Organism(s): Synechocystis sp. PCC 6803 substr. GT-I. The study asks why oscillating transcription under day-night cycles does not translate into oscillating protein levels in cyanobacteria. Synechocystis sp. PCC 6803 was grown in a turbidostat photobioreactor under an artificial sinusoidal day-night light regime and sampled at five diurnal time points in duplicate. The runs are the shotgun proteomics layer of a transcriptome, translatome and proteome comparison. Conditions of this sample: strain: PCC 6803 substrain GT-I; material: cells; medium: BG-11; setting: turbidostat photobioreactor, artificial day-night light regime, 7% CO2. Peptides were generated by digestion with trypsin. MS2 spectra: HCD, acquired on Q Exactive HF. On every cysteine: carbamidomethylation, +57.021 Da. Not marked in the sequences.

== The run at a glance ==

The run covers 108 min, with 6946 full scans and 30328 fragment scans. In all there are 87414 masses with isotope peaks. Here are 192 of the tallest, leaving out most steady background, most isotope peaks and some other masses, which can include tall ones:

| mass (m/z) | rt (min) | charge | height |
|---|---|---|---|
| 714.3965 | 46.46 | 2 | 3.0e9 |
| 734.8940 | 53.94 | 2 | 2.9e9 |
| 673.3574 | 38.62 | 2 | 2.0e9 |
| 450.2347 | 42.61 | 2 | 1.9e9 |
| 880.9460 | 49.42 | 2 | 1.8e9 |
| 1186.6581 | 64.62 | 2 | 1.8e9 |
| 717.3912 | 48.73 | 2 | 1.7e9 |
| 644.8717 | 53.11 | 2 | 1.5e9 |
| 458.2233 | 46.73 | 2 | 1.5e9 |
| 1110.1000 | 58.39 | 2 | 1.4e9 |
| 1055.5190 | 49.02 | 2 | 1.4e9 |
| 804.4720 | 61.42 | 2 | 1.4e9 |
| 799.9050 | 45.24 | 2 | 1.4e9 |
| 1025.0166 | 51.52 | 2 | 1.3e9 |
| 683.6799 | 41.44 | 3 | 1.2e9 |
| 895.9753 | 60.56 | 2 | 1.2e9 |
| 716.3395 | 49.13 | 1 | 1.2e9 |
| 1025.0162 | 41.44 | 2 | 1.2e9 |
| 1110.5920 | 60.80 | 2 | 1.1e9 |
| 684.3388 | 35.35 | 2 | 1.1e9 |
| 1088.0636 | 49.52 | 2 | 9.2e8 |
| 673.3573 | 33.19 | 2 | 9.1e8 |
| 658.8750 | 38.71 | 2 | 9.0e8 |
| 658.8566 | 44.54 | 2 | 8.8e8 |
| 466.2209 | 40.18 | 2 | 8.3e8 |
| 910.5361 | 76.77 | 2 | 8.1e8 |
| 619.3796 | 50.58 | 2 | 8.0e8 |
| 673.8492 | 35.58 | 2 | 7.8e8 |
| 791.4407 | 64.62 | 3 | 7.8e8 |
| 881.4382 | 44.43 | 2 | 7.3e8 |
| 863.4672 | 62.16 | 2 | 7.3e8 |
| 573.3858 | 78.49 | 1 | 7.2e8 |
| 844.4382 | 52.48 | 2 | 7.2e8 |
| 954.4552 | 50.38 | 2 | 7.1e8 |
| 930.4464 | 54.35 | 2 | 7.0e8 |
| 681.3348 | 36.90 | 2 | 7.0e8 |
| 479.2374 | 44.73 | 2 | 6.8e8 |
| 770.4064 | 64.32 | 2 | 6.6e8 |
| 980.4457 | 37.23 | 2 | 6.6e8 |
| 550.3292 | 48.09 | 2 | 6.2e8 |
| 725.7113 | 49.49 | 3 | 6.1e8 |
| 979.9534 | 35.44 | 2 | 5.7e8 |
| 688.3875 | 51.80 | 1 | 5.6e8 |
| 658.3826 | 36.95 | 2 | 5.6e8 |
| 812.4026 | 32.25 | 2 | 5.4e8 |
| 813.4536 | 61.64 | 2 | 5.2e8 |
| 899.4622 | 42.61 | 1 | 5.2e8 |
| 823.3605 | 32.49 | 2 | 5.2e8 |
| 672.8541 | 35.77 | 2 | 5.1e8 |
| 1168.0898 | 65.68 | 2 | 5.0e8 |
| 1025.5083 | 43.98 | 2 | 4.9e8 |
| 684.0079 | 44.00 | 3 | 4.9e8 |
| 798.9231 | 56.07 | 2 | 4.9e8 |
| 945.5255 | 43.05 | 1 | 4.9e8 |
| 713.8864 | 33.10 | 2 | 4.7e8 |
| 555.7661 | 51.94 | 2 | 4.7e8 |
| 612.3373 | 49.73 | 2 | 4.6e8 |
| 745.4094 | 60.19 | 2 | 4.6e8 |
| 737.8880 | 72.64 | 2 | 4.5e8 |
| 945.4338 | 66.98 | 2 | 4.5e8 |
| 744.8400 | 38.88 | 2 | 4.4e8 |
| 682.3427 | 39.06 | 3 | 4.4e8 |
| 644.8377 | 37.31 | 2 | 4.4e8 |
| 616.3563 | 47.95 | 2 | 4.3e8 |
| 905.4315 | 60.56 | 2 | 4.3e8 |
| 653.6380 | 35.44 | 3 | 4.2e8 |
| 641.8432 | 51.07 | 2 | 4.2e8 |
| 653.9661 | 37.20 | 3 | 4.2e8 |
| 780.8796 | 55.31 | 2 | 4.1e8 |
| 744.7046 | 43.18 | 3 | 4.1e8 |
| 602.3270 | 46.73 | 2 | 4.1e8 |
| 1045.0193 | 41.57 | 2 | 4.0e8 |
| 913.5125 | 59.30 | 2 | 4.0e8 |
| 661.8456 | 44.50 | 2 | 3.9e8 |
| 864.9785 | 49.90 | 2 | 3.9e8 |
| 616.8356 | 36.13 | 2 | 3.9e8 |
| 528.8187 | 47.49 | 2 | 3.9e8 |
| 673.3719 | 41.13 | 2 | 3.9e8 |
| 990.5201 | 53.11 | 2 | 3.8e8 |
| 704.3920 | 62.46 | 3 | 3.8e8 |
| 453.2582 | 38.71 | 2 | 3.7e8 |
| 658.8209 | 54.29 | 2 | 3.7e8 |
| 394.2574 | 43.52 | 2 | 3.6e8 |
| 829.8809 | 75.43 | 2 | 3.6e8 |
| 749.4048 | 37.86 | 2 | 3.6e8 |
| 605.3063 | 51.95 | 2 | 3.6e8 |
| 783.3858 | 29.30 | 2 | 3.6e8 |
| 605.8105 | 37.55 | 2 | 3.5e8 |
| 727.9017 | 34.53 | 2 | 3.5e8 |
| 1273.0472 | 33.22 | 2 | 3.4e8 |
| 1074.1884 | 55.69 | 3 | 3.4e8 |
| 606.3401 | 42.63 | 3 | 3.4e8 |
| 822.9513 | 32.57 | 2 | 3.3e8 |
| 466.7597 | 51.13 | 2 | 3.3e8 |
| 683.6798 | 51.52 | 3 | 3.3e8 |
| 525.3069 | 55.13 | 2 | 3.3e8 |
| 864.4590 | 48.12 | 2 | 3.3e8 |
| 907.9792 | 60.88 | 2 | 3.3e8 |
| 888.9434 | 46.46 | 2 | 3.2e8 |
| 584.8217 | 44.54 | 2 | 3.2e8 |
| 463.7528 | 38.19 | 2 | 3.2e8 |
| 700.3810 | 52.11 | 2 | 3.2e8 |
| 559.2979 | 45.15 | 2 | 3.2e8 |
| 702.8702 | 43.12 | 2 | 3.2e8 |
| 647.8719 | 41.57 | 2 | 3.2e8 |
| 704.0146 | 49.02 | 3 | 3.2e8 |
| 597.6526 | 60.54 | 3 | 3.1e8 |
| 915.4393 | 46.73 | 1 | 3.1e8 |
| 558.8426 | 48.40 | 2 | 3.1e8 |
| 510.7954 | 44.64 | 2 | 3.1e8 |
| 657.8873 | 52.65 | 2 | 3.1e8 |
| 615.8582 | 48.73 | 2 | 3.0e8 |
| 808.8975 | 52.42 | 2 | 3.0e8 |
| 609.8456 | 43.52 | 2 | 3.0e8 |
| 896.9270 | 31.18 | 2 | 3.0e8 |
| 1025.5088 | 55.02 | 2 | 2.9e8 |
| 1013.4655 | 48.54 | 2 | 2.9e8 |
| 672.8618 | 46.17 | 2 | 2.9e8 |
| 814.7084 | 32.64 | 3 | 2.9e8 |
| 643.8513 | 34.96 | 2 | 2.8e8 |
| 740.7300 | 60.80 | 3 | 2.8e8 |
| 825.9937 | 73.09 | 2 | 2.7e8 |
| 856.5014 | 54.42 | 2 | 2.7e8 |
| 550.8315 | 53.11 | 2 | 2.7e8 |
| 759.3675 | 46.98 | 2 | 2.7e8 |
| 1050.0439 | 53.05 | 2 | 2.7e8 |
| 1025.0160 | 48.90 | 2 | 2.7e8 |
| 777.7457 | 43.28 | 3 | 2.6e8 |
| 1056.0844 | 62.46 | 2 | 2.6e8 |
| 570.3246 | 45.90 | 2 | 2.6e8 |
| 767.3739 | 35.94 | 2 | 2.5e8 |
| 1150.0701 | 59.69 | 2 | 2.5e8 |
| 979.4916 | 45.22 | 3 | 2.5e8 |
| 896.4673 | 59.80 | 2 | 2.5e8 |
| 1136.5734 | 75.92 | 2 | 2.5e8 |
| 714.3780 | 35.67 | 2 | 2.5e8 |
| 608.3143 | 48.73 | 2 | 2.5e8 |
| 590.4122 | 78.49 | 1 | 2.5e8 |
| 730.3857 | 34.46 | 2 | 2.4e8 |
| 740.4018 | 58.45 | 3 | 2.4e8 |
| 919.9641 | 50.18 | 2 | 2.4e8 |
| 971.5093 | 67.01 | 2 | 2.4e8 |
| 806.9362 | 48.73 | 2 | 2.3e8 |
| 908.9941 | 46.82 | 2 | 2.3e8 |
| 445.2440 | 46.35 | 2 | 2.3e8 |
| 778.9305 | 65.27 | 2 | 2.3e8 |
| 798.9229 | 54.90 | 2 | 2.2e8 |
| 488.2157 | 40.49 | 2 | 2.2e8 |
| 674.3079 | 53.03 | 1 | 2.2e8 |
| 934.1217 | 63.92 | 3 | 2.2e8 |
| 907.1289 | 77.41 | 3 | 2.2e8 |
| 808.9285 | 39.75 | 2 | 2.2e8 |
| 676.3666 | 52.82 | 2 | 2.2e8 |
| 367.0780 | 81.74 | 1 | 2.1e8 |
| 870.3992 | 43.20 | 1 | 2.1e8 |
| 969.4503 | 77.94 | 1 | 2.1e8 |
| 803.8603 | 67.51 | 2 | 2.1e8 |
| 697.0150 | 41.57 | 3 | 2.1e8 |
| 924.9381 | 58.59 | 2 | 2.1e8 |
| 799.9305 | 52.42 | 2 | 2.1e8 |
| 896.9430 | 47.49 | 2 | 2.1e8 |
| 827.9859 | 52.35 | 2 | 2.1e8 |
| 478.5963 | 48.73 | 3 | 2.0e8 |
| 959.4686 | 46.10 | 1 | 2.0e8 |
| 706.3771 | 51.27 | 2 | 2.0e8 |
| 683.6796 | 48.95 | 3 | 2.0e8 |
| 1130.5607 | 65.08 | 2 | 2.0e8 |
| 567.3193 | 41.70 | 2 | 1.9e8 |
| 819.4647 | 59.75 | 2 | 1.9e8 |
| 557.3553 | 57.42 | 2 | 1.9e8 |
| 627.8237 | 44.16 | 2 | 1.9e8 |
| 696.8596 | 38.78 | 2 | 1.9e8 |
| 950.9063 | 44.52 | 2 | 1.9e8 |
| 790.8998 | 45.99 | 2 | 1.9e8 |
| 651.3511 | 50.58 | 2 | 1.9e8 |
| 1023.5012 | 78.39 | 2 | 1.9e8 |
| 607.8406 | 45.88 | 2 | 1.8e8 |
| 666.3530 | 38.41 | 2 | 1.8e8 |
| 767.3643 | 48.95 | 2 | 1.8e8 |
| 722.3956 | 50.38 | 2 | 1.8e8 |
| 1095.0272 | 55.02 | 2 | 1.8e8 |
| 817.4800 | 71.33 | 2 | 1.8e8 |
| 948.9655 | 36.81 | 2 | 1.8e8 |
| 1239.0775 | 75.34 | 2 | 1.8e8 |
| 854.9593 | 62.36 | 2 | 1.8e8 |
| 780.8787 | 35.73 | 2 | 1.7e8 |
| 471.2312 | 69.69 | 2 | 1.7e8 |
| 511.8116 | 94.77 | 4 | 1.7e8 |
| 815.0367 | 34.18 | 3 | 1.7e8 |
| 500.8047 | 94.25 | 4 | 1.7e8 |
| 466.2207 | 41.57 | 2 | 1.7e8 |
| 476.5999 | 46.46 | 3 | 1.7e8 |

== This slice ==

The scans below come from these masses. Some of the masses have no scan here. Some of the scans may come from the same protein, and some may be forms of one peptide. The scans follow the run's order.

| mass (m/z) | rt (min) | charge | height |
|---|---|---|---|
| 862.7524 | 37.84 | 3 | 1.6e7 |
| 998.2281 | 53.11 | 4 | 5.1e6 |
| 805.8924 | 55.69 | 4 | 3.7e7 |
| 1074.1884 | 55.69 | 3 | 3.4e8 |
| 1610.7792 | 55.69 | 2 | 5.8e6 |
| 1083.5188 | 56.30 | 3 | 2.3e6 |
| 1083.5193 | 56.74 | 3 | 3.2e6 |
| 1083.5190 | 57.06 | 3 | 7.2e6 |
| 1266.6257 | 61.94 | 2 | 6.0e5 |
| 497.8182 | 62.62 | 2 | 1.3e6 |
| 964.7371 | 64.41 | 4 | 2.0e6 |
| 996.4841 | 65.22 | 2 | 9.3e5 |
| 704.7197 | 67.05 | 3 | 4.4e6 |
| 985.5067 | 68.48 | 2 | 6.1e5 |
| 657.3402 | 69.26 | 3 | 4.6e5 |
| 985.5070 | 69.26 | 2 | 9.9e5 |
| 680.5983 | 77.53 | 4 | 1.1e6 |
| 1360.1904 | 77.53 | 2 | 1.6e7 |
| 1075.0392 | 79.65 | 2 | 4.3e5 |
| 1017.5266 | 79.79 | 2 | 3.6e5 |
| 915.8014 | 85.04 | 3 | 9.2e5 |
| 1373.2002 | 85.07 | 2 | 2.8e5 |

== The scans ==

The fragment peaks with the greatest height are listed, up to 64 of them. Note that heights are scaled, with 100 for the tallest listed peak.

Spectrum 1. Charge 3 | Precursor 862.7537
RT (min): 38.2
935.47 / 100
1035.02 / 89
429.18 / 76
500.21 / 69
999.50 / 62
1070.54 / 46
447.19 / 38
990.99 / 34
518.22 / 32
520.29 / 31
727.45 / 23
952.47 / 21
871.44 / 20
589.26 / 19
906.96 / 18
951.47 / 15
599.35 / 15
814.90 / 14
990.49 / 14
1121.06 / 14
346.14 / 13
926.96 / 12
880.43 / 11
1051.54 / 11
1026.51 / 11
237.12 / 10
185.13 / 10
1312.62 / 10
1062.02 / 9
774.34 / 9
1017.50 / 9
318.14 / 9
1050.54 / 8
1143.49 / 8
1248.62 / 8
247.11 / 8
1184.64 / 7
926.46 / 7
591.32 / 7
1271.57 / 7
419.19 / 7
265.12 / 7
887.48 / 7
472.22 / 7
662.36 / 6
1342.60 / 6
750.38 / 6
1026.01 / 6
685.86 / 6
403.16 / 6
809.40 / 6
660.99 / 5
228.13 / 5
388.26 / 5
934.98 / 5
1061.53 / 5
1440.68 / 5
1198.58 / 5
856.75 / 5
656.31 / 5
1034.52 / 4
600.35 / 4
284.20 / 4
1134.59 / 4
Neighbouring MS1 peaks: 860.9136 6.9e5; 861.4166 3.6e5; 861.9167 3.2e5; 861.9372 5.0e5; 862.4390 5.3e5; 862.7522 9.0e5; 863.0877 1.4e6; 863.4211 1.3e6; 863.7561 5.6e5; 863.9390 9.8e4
Sequence: TNQQGNVNARNREEDPDILGSEK selected as M+2 (55%)
Source protein: Uncharacterized protein (ssl8003, Q6ZE89), if the peptide is right
Labelled peaks:
1121.06,y20^2+
472.22,b4

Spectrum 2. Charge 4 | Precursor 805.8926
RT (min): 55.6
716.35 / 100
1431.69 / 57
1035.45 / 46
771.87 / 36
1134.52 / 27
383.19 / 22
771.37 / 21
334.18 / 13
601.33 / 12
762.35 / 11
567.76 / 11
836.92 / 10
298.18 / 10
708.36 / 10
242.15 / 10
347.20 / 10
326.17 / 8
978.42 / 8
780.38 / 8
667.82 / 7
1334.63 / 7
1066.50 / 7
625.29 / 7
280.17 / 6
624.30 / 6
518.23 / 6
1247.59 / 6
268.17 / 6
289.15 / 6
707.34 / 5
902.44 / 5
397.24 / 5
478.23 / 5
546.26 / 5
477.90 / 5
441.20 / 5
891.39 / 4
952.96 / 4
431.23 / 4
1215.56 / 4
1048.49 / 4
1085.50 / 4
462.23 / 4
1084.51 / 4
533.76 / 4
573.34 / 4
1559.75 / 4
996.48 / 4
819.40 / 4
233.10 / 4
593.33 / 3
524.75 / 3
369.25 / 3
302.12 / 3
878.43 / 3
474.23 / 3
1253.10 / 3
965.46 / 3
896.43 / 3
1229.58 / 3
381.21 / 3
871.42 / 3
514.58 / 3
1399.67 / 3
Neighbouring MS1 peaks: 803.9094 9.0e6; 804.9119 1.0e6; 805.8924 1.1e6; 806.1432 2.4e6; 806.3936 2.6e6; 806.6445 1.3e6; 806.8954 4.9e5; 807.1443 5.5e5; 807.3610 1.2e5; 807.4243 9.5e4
Sequence: GIYPAVDPLDSTSTMLQPSIVGSEHYDTAR (99%)
Source protein: ATP synthase subunit beta (atpD, P26527)
Labelled peaks:
347.20,y3
462.23,y4
625.29,y5
762.35,y6
891.39,y7
978.42,y8
1035.45,y9
518.23,y9^2+
1134.52,y10
567.76,y10^2+
1247.59,y11
624.30,y11^2+
1334.63,y12
667.82,y12^2+
1431.69,y13
716.35,y13^2+
477.90,y13^3+
1559.75,y14
780.38,y14^2+
836.92,y15^2+
902.44,y16^2+
952.96,y17^2+
996.48,y18^2+
1253.10,y23^2+
334.18,b3
431.23,b4
601.33,b6
707.34,y13-H2O^2+
771.37,y14-H2O^2+
771.87,y14-NH3^2+
1399.67,b14-H2O
573.34,a6
233.10,TM internal
242.15,LQ internal
268.17,PAV internal
280.17,PSI-H2O internal
298.18,PSI internal
326.17,DPL internal
383.19,PAVD internal
397.24,PSIV internal
441.20,DPLD internal
593.33,PAVDPL internal
478.23,y13^3+ isotope

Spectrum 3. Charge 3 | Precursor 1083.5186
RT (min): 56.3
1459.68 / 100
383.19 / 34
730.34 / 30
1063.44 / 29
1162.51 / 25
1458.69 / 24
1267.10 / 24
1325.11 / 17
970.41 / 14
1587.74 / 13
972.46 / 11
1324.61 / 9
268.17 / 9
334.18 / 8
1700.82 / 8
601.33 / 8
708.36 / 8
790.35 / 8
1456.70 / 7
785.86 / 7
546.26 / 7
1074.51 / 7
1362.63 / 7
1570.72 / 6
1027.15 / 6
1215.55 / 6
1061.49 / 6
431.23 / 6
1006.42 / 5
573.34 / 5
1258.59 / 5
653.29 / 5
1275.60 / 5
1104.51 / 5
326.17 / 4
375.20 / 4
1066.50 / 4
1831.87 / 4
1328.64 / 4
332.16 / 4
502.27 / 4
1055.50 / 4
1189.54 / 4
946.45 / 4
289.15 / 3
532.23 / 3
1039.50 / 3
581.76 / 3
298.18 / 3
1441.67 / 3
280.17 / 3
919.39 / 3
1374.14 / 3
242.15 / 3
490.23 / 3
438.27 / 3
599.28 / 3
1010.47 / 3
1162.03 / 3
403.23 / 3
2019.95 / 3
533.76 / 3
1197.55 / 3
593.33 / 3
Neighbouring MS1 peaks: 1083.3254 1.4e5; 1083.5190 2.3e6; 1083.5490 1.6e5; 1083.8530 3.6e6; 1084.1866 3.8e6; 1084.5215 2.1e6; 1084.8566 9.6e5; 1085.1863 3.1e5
Relative to scan 2, the neutral mass is about 27.99 Da heavier. The peaks in common include scan 2's b3, b4 and b6. Shifted by that mass: that scan's y3 to 375.20, y4 to 490.23, y5 to 653.29, y6 to 790.35, y7 to 919.39.
Sequence: GIYPAVDPLDSTSTMLQPSIVGSEHYDT(+27.99)AR (85%)
Source protein: ATP synthase subunit beta (atpD, P26527)
Labelled peaks:
375.20,y3
490.23,y4
653.29,y5
790.35,y6
919.39,y7
1006.42,y8
1063.44,y9
532.23,y9^2+
1162.51,y10
581.76,y10^2+
1275.60,y11
1362.63,y12
1459.68,y13
730.34,y13^2+
1587.74,y14
1700.82,y15
1831.87,y16
2019.95,y18
1010.47,y18^2+
1104.51,y20^2+
1162.03,y21^2+
1267.10,y23^2+
1324.61,y24^2+
1374.14,y25^2+
972.46,y27^3+
334.18,b3
431.23,b4
502.27,b5
601.33,b6
1441.67,y13-H2O
1570.72,y14-NH3
785.86,y14-NH3^2+
403.23,a4
573.34,a6
242.15,LQ internal
268.17,PAV internal
280.17,PSI-H2O internal
298.18,PSI internal
326.17,DPL internal
332.16,YPA internal
383.19,PAVD internal
593.33,PAVDPL internal
1325.11,y24^2+ isotope

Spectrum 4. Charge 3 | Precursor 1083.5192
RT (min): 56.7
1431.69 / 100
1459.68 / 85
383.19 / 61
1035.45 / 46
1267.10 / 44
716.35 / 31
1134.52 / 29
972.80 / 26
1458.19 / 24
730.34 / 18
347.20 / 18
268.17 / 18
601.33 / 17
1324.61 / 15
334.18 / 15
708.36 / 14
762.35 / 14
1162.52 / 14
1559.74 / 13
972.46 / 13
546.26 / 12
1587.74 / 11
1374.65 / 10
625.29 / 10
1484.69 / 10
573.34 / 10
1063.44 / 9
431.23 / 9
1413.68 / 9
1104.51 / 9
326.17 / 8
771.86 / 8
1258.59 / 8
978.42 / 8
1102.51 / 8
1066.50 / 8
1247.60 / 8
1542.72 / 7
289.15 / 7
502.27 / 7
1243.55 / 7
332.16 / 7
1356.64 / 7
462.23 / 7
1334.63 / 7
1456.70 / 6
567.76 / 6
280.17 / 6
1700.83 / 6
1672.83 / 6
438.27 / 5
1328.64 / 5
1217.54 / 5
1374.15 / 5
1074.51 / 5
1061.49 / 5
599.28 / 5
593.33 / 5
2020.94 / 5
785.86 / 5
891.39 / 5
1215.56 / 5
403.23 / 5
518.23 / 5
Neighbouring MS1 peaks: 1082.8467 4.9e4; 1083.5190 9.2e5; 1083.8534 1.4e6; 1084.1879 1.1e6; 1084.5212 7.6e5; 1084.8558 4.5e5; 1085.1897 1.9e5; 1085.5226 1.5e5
Sequence: GIYPAVDPLDS(+27.99)TSTMLQPSIVGSEHYDTAR (25%) or GIYPAVDPLDSTS(+27.99)TMLQPSIVGSEHYDTAR (25%) or GIYPAVDPLDSTST(+27.99)MLQPSIVGSEHYDTAR (15%) or GIYPAVDPLDST(+27.99)STMLQPSIVGSEHYDTAR (15%)
Source protein: ATP synthase subunit beta (atpD, P26527)
Labelled peaks (top candidate):
347.20,y3
462.23,y4
625.29,y5
762.35,y6
891.39,y7
978.42,y8
1035.45,y9
518.23,y9^2+
1134.52,y10
567.76,y10^2+
1247.60,y11
1334.63,y12
1431.69,y13
1559.74,y14
1672.83,y15
1104.51,y20^2+
1267.10,y23^2+
1324.61,y24^2+
1374.15,y25^2+
1458.19,y27^2+
972.46,y27^3+
334.18,b3
431.23,b4
502.27,b5
601.33,b6
1413.68,y13-H2O
1542.72,y14-NH3
771.86,y14-NH3^2+
1258.59,y23-NH3^2+
1587.74,y29-NH3^2+
403.23,a4
573.34,a6
268.17,PAV internal
326.17,DPL internal
332.16,YPA internal
383.19,PAVD internal
593.33,PAVDPL internal
972.80,y27^3+ isotope
1374.65,y25^2+ isotope

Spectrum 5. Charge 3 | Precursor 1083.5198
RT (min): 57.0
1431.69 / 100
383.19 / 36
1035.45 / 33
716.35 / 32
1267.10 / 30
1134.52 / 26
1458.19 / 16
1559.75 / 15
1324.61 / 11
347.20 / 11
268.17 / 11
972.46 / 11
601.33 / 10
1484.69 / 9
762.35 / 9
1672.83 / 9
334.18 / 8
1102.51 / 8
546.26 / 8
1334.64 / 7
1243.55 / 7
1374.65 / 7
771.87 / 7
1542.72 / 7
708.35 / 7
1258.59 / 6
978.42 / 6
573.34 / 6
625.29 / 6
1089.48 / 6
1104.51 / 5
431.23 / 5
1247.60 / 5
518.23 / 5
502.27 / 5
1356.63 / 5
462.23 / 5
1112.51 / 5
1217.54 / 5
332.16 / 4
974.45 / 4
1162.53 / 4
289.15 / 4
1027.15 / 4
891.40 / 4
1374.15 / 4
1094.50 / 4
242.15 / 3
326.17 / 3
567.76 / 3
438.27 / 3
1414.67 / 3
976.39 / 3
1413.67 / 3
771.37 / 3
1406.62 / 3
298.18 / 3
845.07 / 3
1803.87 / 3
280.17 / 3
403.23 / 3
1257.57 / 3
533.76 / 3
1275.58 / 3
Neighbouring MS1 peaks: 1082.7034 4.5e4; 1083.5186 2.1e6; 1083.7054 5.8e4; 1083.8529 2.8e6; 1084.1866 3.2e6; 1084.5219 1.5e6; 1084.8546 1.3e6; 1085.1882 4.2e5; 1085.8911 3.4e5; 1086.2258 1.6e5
Sequence: GIYPAVDPLDSTS(+27.99)TMLQPSIVGSEHYDTAR (25%) or GIYPAVDPLDS(+27.99)TSTMLQPSIVGSEHYDTAR (25%) or GIYPAVDPLDST(+27.99)STMLQPSIVGSEHYDTAR (15%) or GIYPAVDPLDSTST(+27.99)MLQPSIVGSEHYDTAR (15%)
Source protein: ATP synthase subunit beta (atpD, P26527)
Labelled peaks (top candidate):
347.20,y3
462.23,y4
625.29,y5
762.35,y6
891.40,y7
978.42,y8
1035.45,y9
518.23,y9^2+
1134.52,y10
567.76,y10^2+
1247.60,y11
1334.64,y12
1431.69,y13
716.35,y13^2+
1559.75,y14
1672.83,y15
1803.87,y16
1104.51,y20^2+
1267.10,y23^2+
1324.61,y24^2+
1374.15,y25^2+
1458.19,y27^2+
972.46,y27^3+
334.18,b3
431.23,b4
502.27,b5
601.33,b6
1413.67,y13-H2O
1414.67,y13-NH3
1542.72,y14-NH3
771.37,y14-H2O^2+
771.87,y14-NH3^2+
1258.59,y23-NH3^2+
403.23,a4
573.34,a6
242.15,LQ internal
268.17,PAV internal
280.17,PSI-H2O internal
298.18,PSI internal
326.17,DPL internal
332.16,YPA internal
383.19,PAVD internal
1374.65,y25^2+ isotope

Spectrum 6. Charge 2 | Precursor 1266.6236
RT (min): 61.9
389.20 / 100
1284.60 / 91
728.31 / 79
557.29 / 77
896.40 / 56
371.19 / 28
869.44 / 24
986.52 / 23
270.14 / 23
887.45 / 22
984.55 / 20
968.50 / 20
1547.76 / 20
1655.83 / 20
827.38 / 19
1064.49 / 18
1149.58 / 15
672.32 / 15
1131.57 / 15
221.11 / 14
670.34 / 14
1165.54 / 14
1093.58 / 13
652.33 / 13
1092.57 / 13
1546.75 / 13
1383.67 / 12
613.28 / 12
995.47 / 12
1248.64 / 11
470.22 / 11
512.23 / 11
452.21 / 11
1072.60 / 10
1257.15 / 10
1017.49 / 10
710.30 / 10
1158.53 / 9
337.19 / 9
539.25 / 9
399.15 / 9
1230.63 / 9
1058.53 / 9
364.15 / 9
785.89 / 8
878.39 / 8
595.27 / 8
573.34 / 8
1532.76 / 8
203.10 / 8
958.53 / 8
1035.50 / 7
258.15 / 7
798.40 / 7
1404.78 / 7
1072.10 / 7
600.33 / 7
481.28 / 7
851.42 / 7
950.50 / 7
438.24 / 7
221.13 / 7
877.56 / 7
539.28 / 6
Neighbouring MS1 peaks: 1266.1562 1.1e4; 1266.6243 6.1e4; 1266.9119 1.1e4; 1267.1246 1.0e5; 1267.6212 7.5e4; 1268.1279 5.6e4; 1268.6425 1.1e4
Sequence: EGSITSIQAVYVPADDLTDPAPATT (90%)
Source protein: ATP synthase subunit beta (atpD, P26527)
Labelled peaks:
221.11,y2
389.20,y4
557.29,y6
672.32,y7
1284.60,y13
1383.67,y14
887.45,b9
986.52,b10
1149.58,b11
1248.64,b12
203.10,y2-H2O
371.19,y4-H2O
539.28,y6-H2O
470.22,b5-H2O
670.34,b7-H2O
798.40,b8-H2O
869.44,b9-H2O
968.50,b10-H2O
1131.57,b11-H2O
1230.63,b12-H2O
958.53,a10
258.15,GSI internal
270.14,PAT internal
337.19,PAPA internal
399.15,PADD internal
438.24,PAPAT internal
512.23,PADDL internal
613.28,PADDLT internal

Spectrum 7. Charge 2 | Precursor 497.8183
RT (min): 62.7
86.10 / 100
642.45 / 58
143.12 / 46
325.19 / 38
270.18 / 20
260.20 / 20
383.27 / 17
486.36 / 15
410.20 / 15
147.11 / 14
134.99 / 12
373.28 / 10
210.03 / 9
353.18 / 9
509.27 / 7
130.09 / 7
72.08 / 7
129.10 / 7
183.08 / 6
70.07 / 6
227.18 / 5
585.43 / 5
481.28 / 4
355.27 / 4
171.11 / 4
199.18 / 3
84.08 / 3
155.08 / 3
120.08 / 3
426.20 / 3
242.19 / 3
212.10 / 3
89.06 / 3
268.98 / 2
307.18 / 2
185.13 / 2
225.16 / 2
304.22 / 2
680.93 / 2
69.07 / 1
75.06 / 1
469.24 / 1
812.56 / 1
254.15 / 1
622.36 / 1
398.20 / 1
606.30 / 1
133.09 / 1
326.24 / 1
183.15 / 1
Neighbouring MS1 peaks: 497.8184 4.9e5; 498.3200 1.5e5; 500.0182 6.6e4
Sequence: (-17.03)-QAGIGVIILK (99%)
Source protein: Uncharacterized protein (ssl8003, Q6ZE89)
Labelled peaks:
147.11,y1
260.20,y2
373.28,y3
486.36,y4
585.43,y5
642.45,y6
812.56,y8
183.08,b2
353.18,b4
410.20,b5
509.27,b6
622.36,b7
129.10,y1-H2O
130.09,y1-NH3
242.19,y2-H2O
355.27,y3-H2O
155.08,a2
212.10,a3
325.19,a4
481.28,a6
143.12,GI-CO internal
171.11,GI internal
199.18,II-CO internal
227.18,II internal
270.18,IGV internal
326.24,VII internal
383.27,IGVI internal
72.08,imm(V)
84.08,imm(K-NH3)
86.10,imm(L/I)

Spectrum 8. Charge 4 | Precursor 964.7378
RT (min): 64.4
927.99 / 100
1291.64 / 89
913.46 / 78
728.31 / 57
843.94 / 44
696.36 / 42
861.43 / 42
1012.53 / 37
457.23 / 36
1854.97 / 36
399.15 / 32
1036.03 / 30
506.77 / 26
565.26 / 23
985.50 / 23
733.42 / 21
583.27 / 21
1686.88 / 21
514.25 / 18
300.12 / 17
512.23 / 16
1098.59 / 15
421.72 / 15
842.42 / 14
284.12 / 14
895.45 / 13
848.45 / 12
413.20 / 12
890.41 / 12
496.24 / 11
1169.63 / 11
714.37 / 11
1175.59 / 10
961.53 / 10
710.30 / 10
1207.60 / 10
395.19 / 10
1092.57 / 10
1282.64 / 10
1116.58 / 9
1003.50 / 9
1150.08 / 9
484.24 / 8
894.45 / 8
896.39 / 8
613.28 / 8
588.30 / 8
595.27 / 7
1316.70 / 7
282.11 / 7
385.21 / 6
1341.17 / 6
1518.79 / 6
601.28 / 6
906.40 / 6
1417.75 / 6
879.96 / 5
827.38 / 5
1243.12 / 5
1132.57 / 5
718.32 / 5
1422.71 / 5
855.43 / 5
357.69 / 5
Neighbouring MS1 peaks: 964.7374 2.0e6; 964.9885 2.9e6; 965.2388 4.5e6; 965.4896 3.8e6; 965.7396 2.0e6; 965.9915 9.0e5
Sequence: (+26.02)-EGSITSIQAVYVPADDLTDPAPATTFAHLDGTTVLSR (80%)
Source protein: ATP synthase subunit beta (atpD, P26527), if the peptide is right
Labelled peaks:
733.42,y7
848.45,y8
961.53,y9
1098.59,y10
1169.63,y11
1316.70,y12
1417.75,y13
1518.79,y14
1686.88,y16
843.94,y16^2+
1854.97,y18
927.99,y18^2+
985.50,y19^2+
1036.03,y20^2+
1092.57,y21^2+
1150.08,y22^2+
1207.60,y23^2+
1243.12,y24^2+
1291.64,y25^2+
861.43,y25^3+
1341.17,y26^2+
894.45,y26^3+
1422.71,y27^2+
300.12,b3
413.20,b4
514.25,b5
601.28,b6
714.37,b7
842.42,b8
913.46,b9
1012.53,b10
1175.59,b11
1282.64,y25-H2O^2+
282.11,b3-H2O
395.19,b4-H2O
496.24,b5-H2O
583.27,b6-H2O
696.36,b7-H2O
895.45,b9-H2O
385.21,a4
284.12,PAD internal
399.15,PADD internal
512.23,PADDL internal
613.28,PADDLT internal

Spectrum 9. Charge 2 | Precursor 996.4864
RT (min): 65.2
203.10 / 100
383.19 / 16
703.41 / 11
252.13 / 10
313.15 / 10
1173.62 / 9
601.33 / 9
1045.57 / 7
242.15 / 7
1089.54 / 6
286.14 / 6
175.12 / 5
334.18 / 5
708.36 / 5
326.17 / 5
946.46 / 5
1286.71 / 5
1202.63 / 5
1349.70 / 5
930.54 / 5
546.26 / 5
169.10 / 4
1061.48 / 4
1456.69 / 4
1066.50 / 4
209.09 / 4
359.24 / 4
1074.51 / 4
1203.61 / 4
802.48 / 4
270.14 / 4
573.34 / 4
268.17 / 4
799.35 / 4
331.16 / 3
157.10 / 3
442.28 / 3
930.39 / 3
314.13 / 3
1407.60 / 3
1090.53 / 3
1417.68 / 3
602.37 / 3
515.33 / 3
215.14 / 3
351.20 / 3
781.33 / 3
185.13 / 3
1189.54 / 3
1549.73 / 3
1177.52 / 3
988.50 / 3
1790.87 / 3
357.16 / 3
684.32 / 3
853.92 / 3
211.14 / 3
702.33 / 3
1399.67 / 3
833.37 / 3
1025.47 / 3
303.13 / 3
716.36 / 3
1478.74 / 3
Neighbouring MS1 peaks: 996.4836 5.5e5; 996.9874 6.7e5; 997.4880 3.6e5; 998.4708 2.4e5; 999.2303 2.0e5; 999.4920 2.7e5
Compared with scan 2, this peptide measures about 1228.58 Da lighter. The peaks in common include scan 2's b3 and b6. Moved by the same mass: that scan's y13 to 203.10 (y2 here), y14 to 331.16 (y3 here).
Sequence: GIYPAVDPLDSTSTMLQPS (90%)
Source protein: ATP synthase subunit beta (atpD, P26527)
Labelled peaks:
203.10,y2
331.16,y3
334.18,b3
601.33,b6
716.36,b7
1417.68,b14
313.15,y3-H2O
314.13,y3-NH3
1399.67,b14-H2O
573.34,a6
268.17,PAV internal
286.14,AVD internal
326.17,DPL internal
383.19,PAVD internal

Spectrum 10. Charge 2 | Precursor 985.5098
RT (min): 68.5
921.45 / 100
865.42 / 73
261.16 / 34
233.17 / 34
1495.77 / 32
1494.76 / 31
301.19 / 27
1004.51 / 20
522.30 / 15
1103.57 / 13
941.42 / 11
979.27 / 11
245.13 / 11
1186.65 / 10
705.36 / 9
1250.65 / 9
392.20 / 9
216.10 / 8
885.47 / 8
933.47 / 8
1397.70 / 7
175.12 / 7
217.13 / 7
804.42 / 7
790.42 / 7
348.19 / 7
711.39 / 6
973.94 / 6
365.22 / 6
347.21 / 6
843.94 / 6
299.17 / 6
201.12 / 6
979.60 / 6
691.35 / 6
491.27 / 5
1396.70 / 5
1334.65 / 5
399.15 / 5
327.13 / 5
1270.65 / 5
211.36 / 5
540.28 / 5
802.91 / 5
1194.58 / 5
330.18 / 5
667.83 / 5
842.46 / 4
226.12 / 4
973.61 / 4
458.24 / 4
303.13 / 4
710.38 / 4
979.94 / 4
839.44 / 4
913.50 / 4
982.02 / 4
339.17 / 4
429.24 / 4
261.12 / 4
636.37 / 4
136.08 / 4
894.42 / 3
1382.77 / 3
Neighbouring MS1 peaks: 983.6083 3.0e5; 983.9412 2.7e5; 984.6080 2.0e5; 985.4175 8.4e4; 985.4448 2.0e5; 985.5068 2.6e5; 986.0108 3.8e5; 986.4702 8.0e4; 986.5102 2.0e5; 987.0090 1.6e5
Sequence: FLSQPFFVAEVFT(+27.99)GAPGK (90%)
Source protein: ATP synthase subunit beta (atpD, P26527)
Labelled peaks:
301.19,y3
429.24,y5
705.36,y7
804.42,y8
933.47,y9
1004.51,y10
1103.57,y11
1250.65,y12
1397.70,y13
1494.76,y14
261.16,b2
348.19,b3
540.28,y6-H2O
802.91,y15-H2O^2+
330.18,b3-H2O
458.24,b4-H2O
233.17,a2
226.12,GAP internal
392.20,PFF internal
491.27,PFFV internal
691.35,PFFVAE internal
1495.77,y14 isotope

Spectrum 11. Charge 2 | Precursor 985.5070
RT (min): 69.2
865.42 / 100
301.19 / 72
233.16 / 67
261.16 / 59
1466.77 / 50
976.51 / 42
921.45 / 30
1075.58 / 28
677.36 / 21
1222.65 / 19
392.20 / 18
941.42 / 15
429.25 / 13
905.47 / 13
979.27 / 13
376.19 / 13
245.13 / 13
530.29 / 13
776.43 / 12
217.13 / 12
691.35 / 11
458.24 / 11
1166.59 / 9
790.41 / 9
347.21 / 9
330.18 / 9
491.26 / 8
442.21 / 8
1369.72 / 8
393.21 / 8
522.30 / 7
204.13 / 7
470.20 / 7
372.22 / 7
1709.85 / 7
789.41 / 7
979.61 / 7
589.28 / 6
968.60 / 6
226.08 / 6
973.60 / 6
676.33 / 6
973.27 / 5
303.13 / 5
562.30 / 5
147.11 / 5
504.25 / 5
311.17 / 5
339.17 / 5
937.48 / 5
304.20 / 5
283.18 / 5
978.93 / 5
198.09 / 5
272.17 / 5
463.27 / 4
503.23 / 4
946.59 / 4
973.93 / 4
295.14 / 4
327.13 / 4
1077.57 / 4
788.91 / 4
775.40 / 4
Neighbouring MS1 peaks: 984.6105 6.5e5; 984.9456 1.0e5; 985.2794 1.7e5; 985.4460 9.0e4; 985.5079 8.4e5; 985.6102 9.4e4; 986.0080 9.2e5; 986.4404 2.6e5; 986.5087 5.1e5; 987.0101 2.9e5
The same precursor as scan 10. A modification may sit on another residue here, which would move the fragments between the two sites. Shared peaks include scan 10's b2, y3 and y5.
Sequence: FLS(+27.99)QPFFVAEVFTGAPGK (90%)
Source protein: ATP synthase subunit beta (atpD, P26527)
Labelled peaks:
147.11,y1
204.13,y2
301.19,y3
372.22,y4
429.25,y5
530.29,y6
677.36,y7
776.43,y8
905.47,y9
976.51,y10
1075.58,y11
1222.65,y12
1369.72,y13
1466.77,y14
1709.85,y16
261.16,b2
376.19,b3
504.25,b4
283.18,y3-H2O
788.91,y15-H2O^2+
233.16,a2
217.13,PF-CO internal
245.13,PF internal
392.20,PFF internal
491.26,PFFV internal
562.30,PFFVA internal
691.35,PFFVAE internal
789.41,y15-H2O^2+ isotope

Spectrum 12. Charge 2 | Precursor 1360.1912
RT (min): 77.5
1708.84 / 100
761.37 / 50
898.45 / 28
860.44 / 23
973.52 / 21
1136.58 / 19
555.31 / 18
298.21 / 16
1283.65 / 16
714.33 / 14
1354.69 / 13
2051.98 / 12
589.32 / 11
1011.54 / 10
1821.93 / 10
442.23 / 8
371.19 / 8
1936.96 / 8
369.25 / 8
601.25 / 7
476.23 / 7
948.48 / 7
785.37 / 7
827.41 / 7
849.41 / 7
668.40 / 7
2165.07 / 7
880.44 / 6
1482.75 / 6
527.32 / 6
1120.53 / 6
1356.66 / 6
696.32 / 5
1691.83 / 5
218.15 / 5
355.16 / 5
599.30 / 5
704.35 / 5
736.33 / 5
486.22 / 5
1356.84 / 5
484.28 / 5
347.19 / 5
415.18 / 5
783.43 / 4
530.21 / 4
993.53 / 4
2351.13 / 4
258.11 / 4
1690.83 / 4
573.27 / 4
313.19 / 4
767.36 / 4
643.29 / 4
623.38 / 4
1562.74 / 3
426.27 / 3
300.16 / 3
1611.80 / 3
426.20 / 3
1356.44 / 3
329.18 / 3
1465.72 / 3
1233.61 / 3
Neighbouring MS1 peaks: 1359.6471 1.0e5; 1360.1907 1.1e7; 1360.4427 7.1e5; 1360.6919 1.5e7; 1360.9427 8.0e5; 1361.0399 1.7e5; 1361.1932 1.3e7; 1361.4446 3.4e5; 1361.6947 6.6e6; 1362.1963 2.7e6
Sequence: AILAGELDDLPEQAFYLVGDIEEAK (99%)
Source protein: ATP synthase subunit beta (atpD, P26527)
Labelled peaks:
218.15,y2
347.19,y3
476.23,y4
589.32,y5
704.35,y6
761.37,y7
860.44,y8
973.52,y9
1136.58,y10
1283.65,y11
1354.69,y12
1482.75,y13
1611.80,y14
1708.84,y15
1821.93,y16
1936.96,y17
2051.98,y18
2165.07,y19
2351.13,y21
298.21,b3
369.25,b4
426.27,b5
555.31,b6
668.40,b7
783.43,b8
898.45,b9
1011.54,b10
329.18,y3-H2O
1465.72,y13-NH3
1690.83,y15-H2O
1691.83,y15-NH3
880.44,b9-H2O
993.53,b10-H2O
527.32,a6
258.11,EQ internal
300.16,GEL internal
355.16,PEQ internal
371.19,LAGE internal
415.18,GELD internal
426.20,PEQA internal
573.27,PEQAF internal
736.33,PEQAFY internal

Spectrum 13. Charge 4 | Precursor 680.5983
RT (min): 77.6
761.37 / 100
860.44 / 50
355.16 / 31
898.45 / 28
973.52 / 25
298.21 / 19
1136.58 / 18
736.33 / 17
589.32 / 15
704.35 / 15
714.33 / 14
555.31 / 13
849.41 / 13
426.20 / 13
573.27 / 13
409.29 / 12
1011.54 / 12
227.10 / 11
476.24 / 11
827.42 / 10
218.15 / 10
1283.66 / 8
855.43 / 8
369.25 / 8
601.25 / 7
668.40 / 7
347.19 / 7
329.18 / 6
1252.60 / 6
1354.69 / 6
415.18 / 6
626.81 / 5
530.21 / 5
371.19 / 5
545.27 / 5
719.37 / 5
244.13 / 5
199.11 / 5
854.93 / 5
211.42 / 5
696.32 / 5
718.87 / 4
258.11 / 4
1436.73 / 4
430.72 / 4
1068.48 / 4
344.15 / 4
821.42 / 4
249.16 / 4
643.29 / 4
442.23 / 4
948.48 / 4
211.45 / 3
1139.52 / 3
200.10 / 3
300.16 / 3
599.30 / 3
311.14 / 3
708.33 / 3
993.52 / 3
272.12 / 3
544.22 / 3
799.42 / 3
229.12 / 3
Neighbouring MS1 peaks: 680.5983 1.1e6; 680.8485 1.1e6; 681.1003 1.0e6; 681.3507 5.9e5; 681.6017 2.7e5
The same neutral mass as scan 12, in a different charge state and at about the same time. Recurring here: scan 12's y5, y6, y7, y8, y9, y10, y11 and y12.
Sequence: AILAGELDDLPEQAFYLVGDIEEAK (99%)
Source protein: ATP synthase subunit beta (atpD, P26527)
Labelled peaks:
218.15,y2
347.19,y3
476.24,y4
589.32,y5
704.35,y6
761.37,y7
860.44,y8
430.72,y8^2+
973.52,y9
1136.58,y10
1283.66,y11
1354.69,y12
854.93,y15^2+
298.21,b3
369.25,b4
555.31,b6
668.40,b7
898.45,b9
1011.54,b10
1436.73,b14
329.18,y3-H2O
993.52,b10-H2O
199.11,PE-CO internal
200.10,QA internal
227.10,PE internal
229.12,LD internal
258.11,EQ internal
272.12,VGD internal
300.16,GEL internal
311.14,FY internal
344.15,LDD internal
355.16,PEQ internal
371.19,LAGE internal
415.18,GELD internal
426.20,PEQA internal
573.27,PEQAF internal
736.33,PEQAFY internal
855.43,y15^2+ isotope

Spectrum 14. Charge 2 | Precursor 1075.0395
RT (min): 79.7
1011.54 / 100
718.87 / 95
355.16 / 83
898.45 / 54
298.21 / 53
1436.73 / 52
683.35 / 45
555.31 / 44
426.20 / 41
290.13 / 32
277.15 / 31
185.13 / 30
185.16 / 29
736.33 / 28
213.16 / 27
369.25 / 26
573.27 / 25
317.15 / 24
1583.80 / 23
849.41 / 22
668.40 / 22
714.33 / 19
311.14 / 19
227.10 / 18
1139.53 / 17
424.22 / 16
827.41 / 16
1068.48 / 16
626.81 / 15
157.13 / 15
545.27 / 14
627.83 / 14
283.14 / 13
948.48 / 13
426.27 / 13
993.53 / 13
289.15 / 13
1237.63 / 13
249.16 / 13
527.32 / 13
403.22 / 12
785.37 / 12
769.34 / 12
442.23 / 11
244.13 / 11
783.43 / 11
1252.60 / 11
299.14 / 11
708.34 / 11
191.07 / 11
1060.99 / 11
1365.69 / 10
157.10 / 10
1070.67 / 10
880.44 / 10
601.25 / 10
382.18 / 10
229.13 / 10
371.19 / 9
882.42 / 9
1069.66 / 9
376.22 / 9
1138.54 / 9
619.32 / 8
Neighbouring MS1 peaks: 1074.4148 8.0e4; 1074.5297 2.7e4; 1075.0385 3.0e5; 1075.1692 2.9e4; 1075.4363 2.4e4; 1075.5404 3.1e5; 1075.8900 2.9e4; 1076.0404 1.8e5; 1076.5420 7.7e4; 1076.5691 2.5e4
Compared with scan 13, the neutral mass is about 570.30 Da lighter. Recurring here: scan 13's b3, b4, b6, b7, b9, b10 and b14. Moved by the same mass: that scan's y7 to 191.07 (y2 here), y8 to 290.13 (y3 here), y9 to 403.22 (y4 here).
Sequence: AILAGELDDLPEQAFYLVGD (99%)
Source protein: ATP synthase subunit beta (atpD, P26527)
Labelled peaks:
191.07,y2
290.13,y3
403.22,y4
1138.54,y10
185.13,b2
298.21,b3
369.25,b4
426.27,b5
555.31,b6
668.40,b7
783.43,b8
898.45,b9
1011.54,b10
1237.63,b12
1365.69,b13
1436.73,b14
1583.80,b15
880.44,b9-H2O
993.53,b10-H2O
157.13,a2
527.32,a6
355.16,PEQ internal
371.19,LAGE internal
376.22,YLV internal
382.18,AFY internal
424.22,FYL internal
426.20,PEQA internal
573.27,PEQAF internal
736.33,PEQAFY internal

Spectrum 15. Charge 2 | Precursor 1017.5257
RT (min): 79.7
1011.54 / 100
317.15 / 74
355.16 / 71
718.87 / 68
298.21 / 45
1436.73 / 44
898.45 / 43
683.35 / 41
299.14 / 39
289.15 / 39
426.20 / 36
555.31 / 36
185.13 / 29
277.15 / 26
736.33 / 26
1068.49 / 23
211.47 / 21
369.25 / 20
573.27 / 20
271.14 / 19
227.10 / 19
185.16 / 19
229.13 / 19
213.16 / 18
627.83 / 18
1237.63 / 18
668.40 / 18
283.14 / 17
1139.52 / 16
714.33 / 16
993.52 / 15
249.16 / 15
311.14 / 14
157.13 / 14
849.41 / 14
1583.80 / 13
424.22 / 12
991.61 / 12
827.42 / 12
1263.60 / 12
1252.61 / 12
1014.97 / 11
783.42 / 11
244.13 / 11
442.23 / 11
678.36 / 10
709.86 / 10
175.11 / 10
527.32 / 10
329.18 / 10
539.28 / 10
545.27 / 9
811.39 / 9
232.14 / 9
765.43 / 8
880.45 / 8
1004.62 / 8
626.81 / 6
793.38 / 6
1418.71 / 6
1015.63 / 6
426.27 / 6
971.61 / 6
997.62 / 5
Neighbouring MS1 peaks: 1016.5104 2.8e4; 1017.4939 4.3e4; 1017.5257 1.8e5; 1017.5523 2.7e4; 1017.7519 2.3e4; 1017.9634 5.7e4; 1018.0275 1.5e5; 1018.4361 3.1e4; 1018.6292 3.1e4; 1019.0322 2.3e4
Compared with scan 14, this peptide measures about 115.03 Da lighter. Recurring here: that scan's b6, b7, b8, b9, b10, b12, b14 and b15. Moved by the same mass: that scan's y3 to 175.11 (y2 here).
Sequence: AILAGELDDLPEQAFYLVG (99%)
Source protein: ATP synthase subunit beta (atpD, P26527)
Labelled peaks:
175.11,y2
185.13,b2
298.21,b3
369.25,b4
426.27,b5
555.31,b6
668.40,b7
783.42,b8
898.45,b9
1011.54,b10
1237.63,b12
1436.73,b14
1583.80,b15
880.45,b9-H2O
993.52,b10-H2O
1418.71,b14-H2O
157.13,a2
527.32,a6
355.16,PEQ internal
424.22,FYL internal
426.20,PEQA internal
573.27,PEQAF internal
736.33,PEQAFY internal

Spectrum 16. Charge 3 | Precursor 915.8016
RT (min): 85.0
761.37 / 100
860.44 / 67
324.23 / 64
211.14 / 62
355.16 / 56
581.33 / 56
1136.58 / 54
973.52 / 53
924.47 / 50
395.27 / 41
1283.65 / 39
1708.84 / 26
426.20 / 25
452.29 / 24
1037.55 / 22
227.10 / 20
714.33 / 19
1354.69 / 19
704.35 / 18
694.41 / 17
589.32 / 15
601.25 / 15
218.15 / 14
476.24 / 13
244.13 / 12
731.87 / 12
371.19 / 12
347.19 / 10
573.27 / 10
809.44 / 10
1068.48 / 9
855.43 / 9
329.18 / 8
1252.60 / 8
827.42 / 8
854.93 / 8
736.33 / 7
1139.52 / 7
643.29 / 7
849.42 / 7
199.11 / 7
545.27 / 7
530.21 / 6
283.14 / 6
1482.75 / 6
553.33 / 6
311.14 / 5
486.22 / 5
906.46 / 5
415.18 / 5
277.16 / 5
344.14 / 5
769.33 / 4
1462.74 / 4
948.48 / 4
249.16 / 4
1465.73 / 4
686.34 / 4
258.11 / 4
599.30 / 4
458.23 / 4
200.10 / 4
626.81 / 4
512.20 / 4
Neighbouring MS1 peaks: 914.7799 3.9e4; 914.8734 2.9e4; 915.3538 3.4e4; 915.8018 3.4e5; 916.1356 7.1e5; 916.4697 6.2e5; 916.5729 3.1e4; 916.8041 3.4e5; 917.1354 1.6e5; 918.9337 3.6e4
Compared with scan 12, this peptide measures about 26.02 Da heavier. Recurring here: that scan's y7, y8, y9, y10, y11, y12, y13 and y15. Shifted by that mass: scan 12's b3 to 324.23, b4 to 395.27, b5 to 452.29, b6 to 581.33, b7 to 694.41.
Sequence: (+26.02)-AILAGELDDLPEQAFYLVGDIEEAK (90%)
Source protein: ATP synthase subunit beta (atpD, P26527)
Labelled peaks:
218.15,y2
347.19,y3
476.24,y4
589.32,y5
704.35,y6
761.37,y7
860.44,y8
973.52,y9
1136.58,y10
1283.65,y11
1354.69,y12
1482.75,y13
1708.84,y15
854.93,y15^2+
211.14,b2
324.23,b3
395.27,b4
452.29,b5
581.33,b6
694.41,b7
809.44,b8
924.47,b9
1037.55,b10
1462.74,b14
329.18,y3-H2O
458.23,y4-H2O
686.34,y6-H2O
1465.73,y13-NH3
906.46,b9-H2O
553.33,a6
199.11,PE-CO internal
200.10,QA internal
227.10,PE internal
249.16,YL-CO internal
258.11,EQ internal
277.16,YL internal
283.14,FY-CO internal
311.14,FY internal
344.14,LDD internal
355.16,PEQ internal
371.19,LAGE internal
415.18,GELD internal
426.20,PEQA internal
573.27,PEQAF internal
736.33,PEQAFY internal
855.43,y15^2+ isotope

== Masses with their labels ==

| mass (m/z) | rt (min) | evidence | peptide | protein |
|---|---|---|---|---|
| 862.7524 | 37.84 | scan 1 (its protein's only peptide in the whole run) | TNQQGNVNARNREEDPDILGSEK selected as M+2 (uncertain) | Uncharacterized protein (Q6ZE89), if the peptide is right (rests on one peptide) |
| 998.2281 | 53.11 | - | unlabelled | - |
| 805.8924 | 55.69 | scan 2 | GIYPAVDPLDSTSTMLQPSIVGSEHYDTAR | atpD |
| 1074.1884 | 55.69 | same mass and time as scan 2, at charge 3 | GIYPAVDPLDSTSTMLQPSIVGSEHYDTAR | atpD |
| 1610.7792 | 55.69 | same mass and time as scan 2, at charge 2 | GIYPAVDPLDSTSTMLQPSIVGSEHYDTAR | atpD |
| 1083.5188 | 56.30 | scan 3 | GIYPAVDPLDSTSTMLQPSIVGSEHYDT(+27.99)AR | atpD |
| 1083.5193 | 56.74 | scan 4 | GIYPAVDPLDS(+27.99)TSTMLQPSIVGSEHYDTAR (site uncertain) | atpD |
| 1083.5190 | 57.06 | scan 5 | GIYPAVDPLDSTS(+27.99)TMLQPSIVGSEHYDTAR (site uncertain) | atpD |
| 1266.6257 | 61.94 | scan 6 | EGSITSIQAVYVPADDLTDPAPATT | atpD |
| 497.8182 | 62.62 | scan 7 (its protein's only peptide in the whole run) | (-17.03)-QAGIGVIILK | Uncharacterized protein (Q6ZE89) (rests on one peptide) |
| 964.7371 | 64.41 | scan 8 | (+26.02)-EGSITSIQAVYVPADDLTDPAPATTFAHLDGTTVLSR (uncertain) | atpD, if the peptide is right |
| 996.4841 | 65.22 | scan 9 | GIYPAVDPLDSTSTMLQPS | atpD |
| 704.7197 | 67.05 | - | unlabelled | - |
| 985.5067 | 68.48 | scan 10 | FLSQPFFVAEVFT(+27.99)GAPGK | atpD |
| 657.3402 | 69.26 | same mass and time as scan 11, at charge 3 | FLS(+27.99)QPFFVAEVFTGAPGK | atpD |
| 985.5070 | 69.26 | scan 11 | FLS(+27.99)QPFFVAEVFTGAPGK | atpD |
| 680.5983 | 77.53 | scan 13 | AILAGELDDLPEQAFYLVGDIEEAK | atpD |
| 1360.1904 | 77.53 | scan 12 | AILAGELDDLPEQAFYLVGDIEEAK | atpD |
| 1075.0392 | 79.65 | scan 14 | AILAGELDDLPEQAFYLVGD | atpD |
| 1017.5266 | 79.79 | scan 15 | AILAGELDDLPEQAFYLVG | atpD |
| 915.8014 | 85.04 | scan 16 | (+26.02)-AILAGELDDLPEQAFYLVGDIEEAK | atpD |
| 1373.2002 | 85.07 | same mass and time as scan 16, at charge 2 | (+26.02)-AILAGELDDLPEQAFYLVGDIEEAK | atpD |

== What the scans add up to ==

- Scans 2, 3, 4, 5, 6, 9, 10, 11, 12, 13, 14, 15 and 16: 7 peptides of ATP synthase subunit beta (atpD, P26527). These scans cover residues 308-332, 350-379, 420-437 and 450-474 of its 483 residues. Scan 8 may belong here too.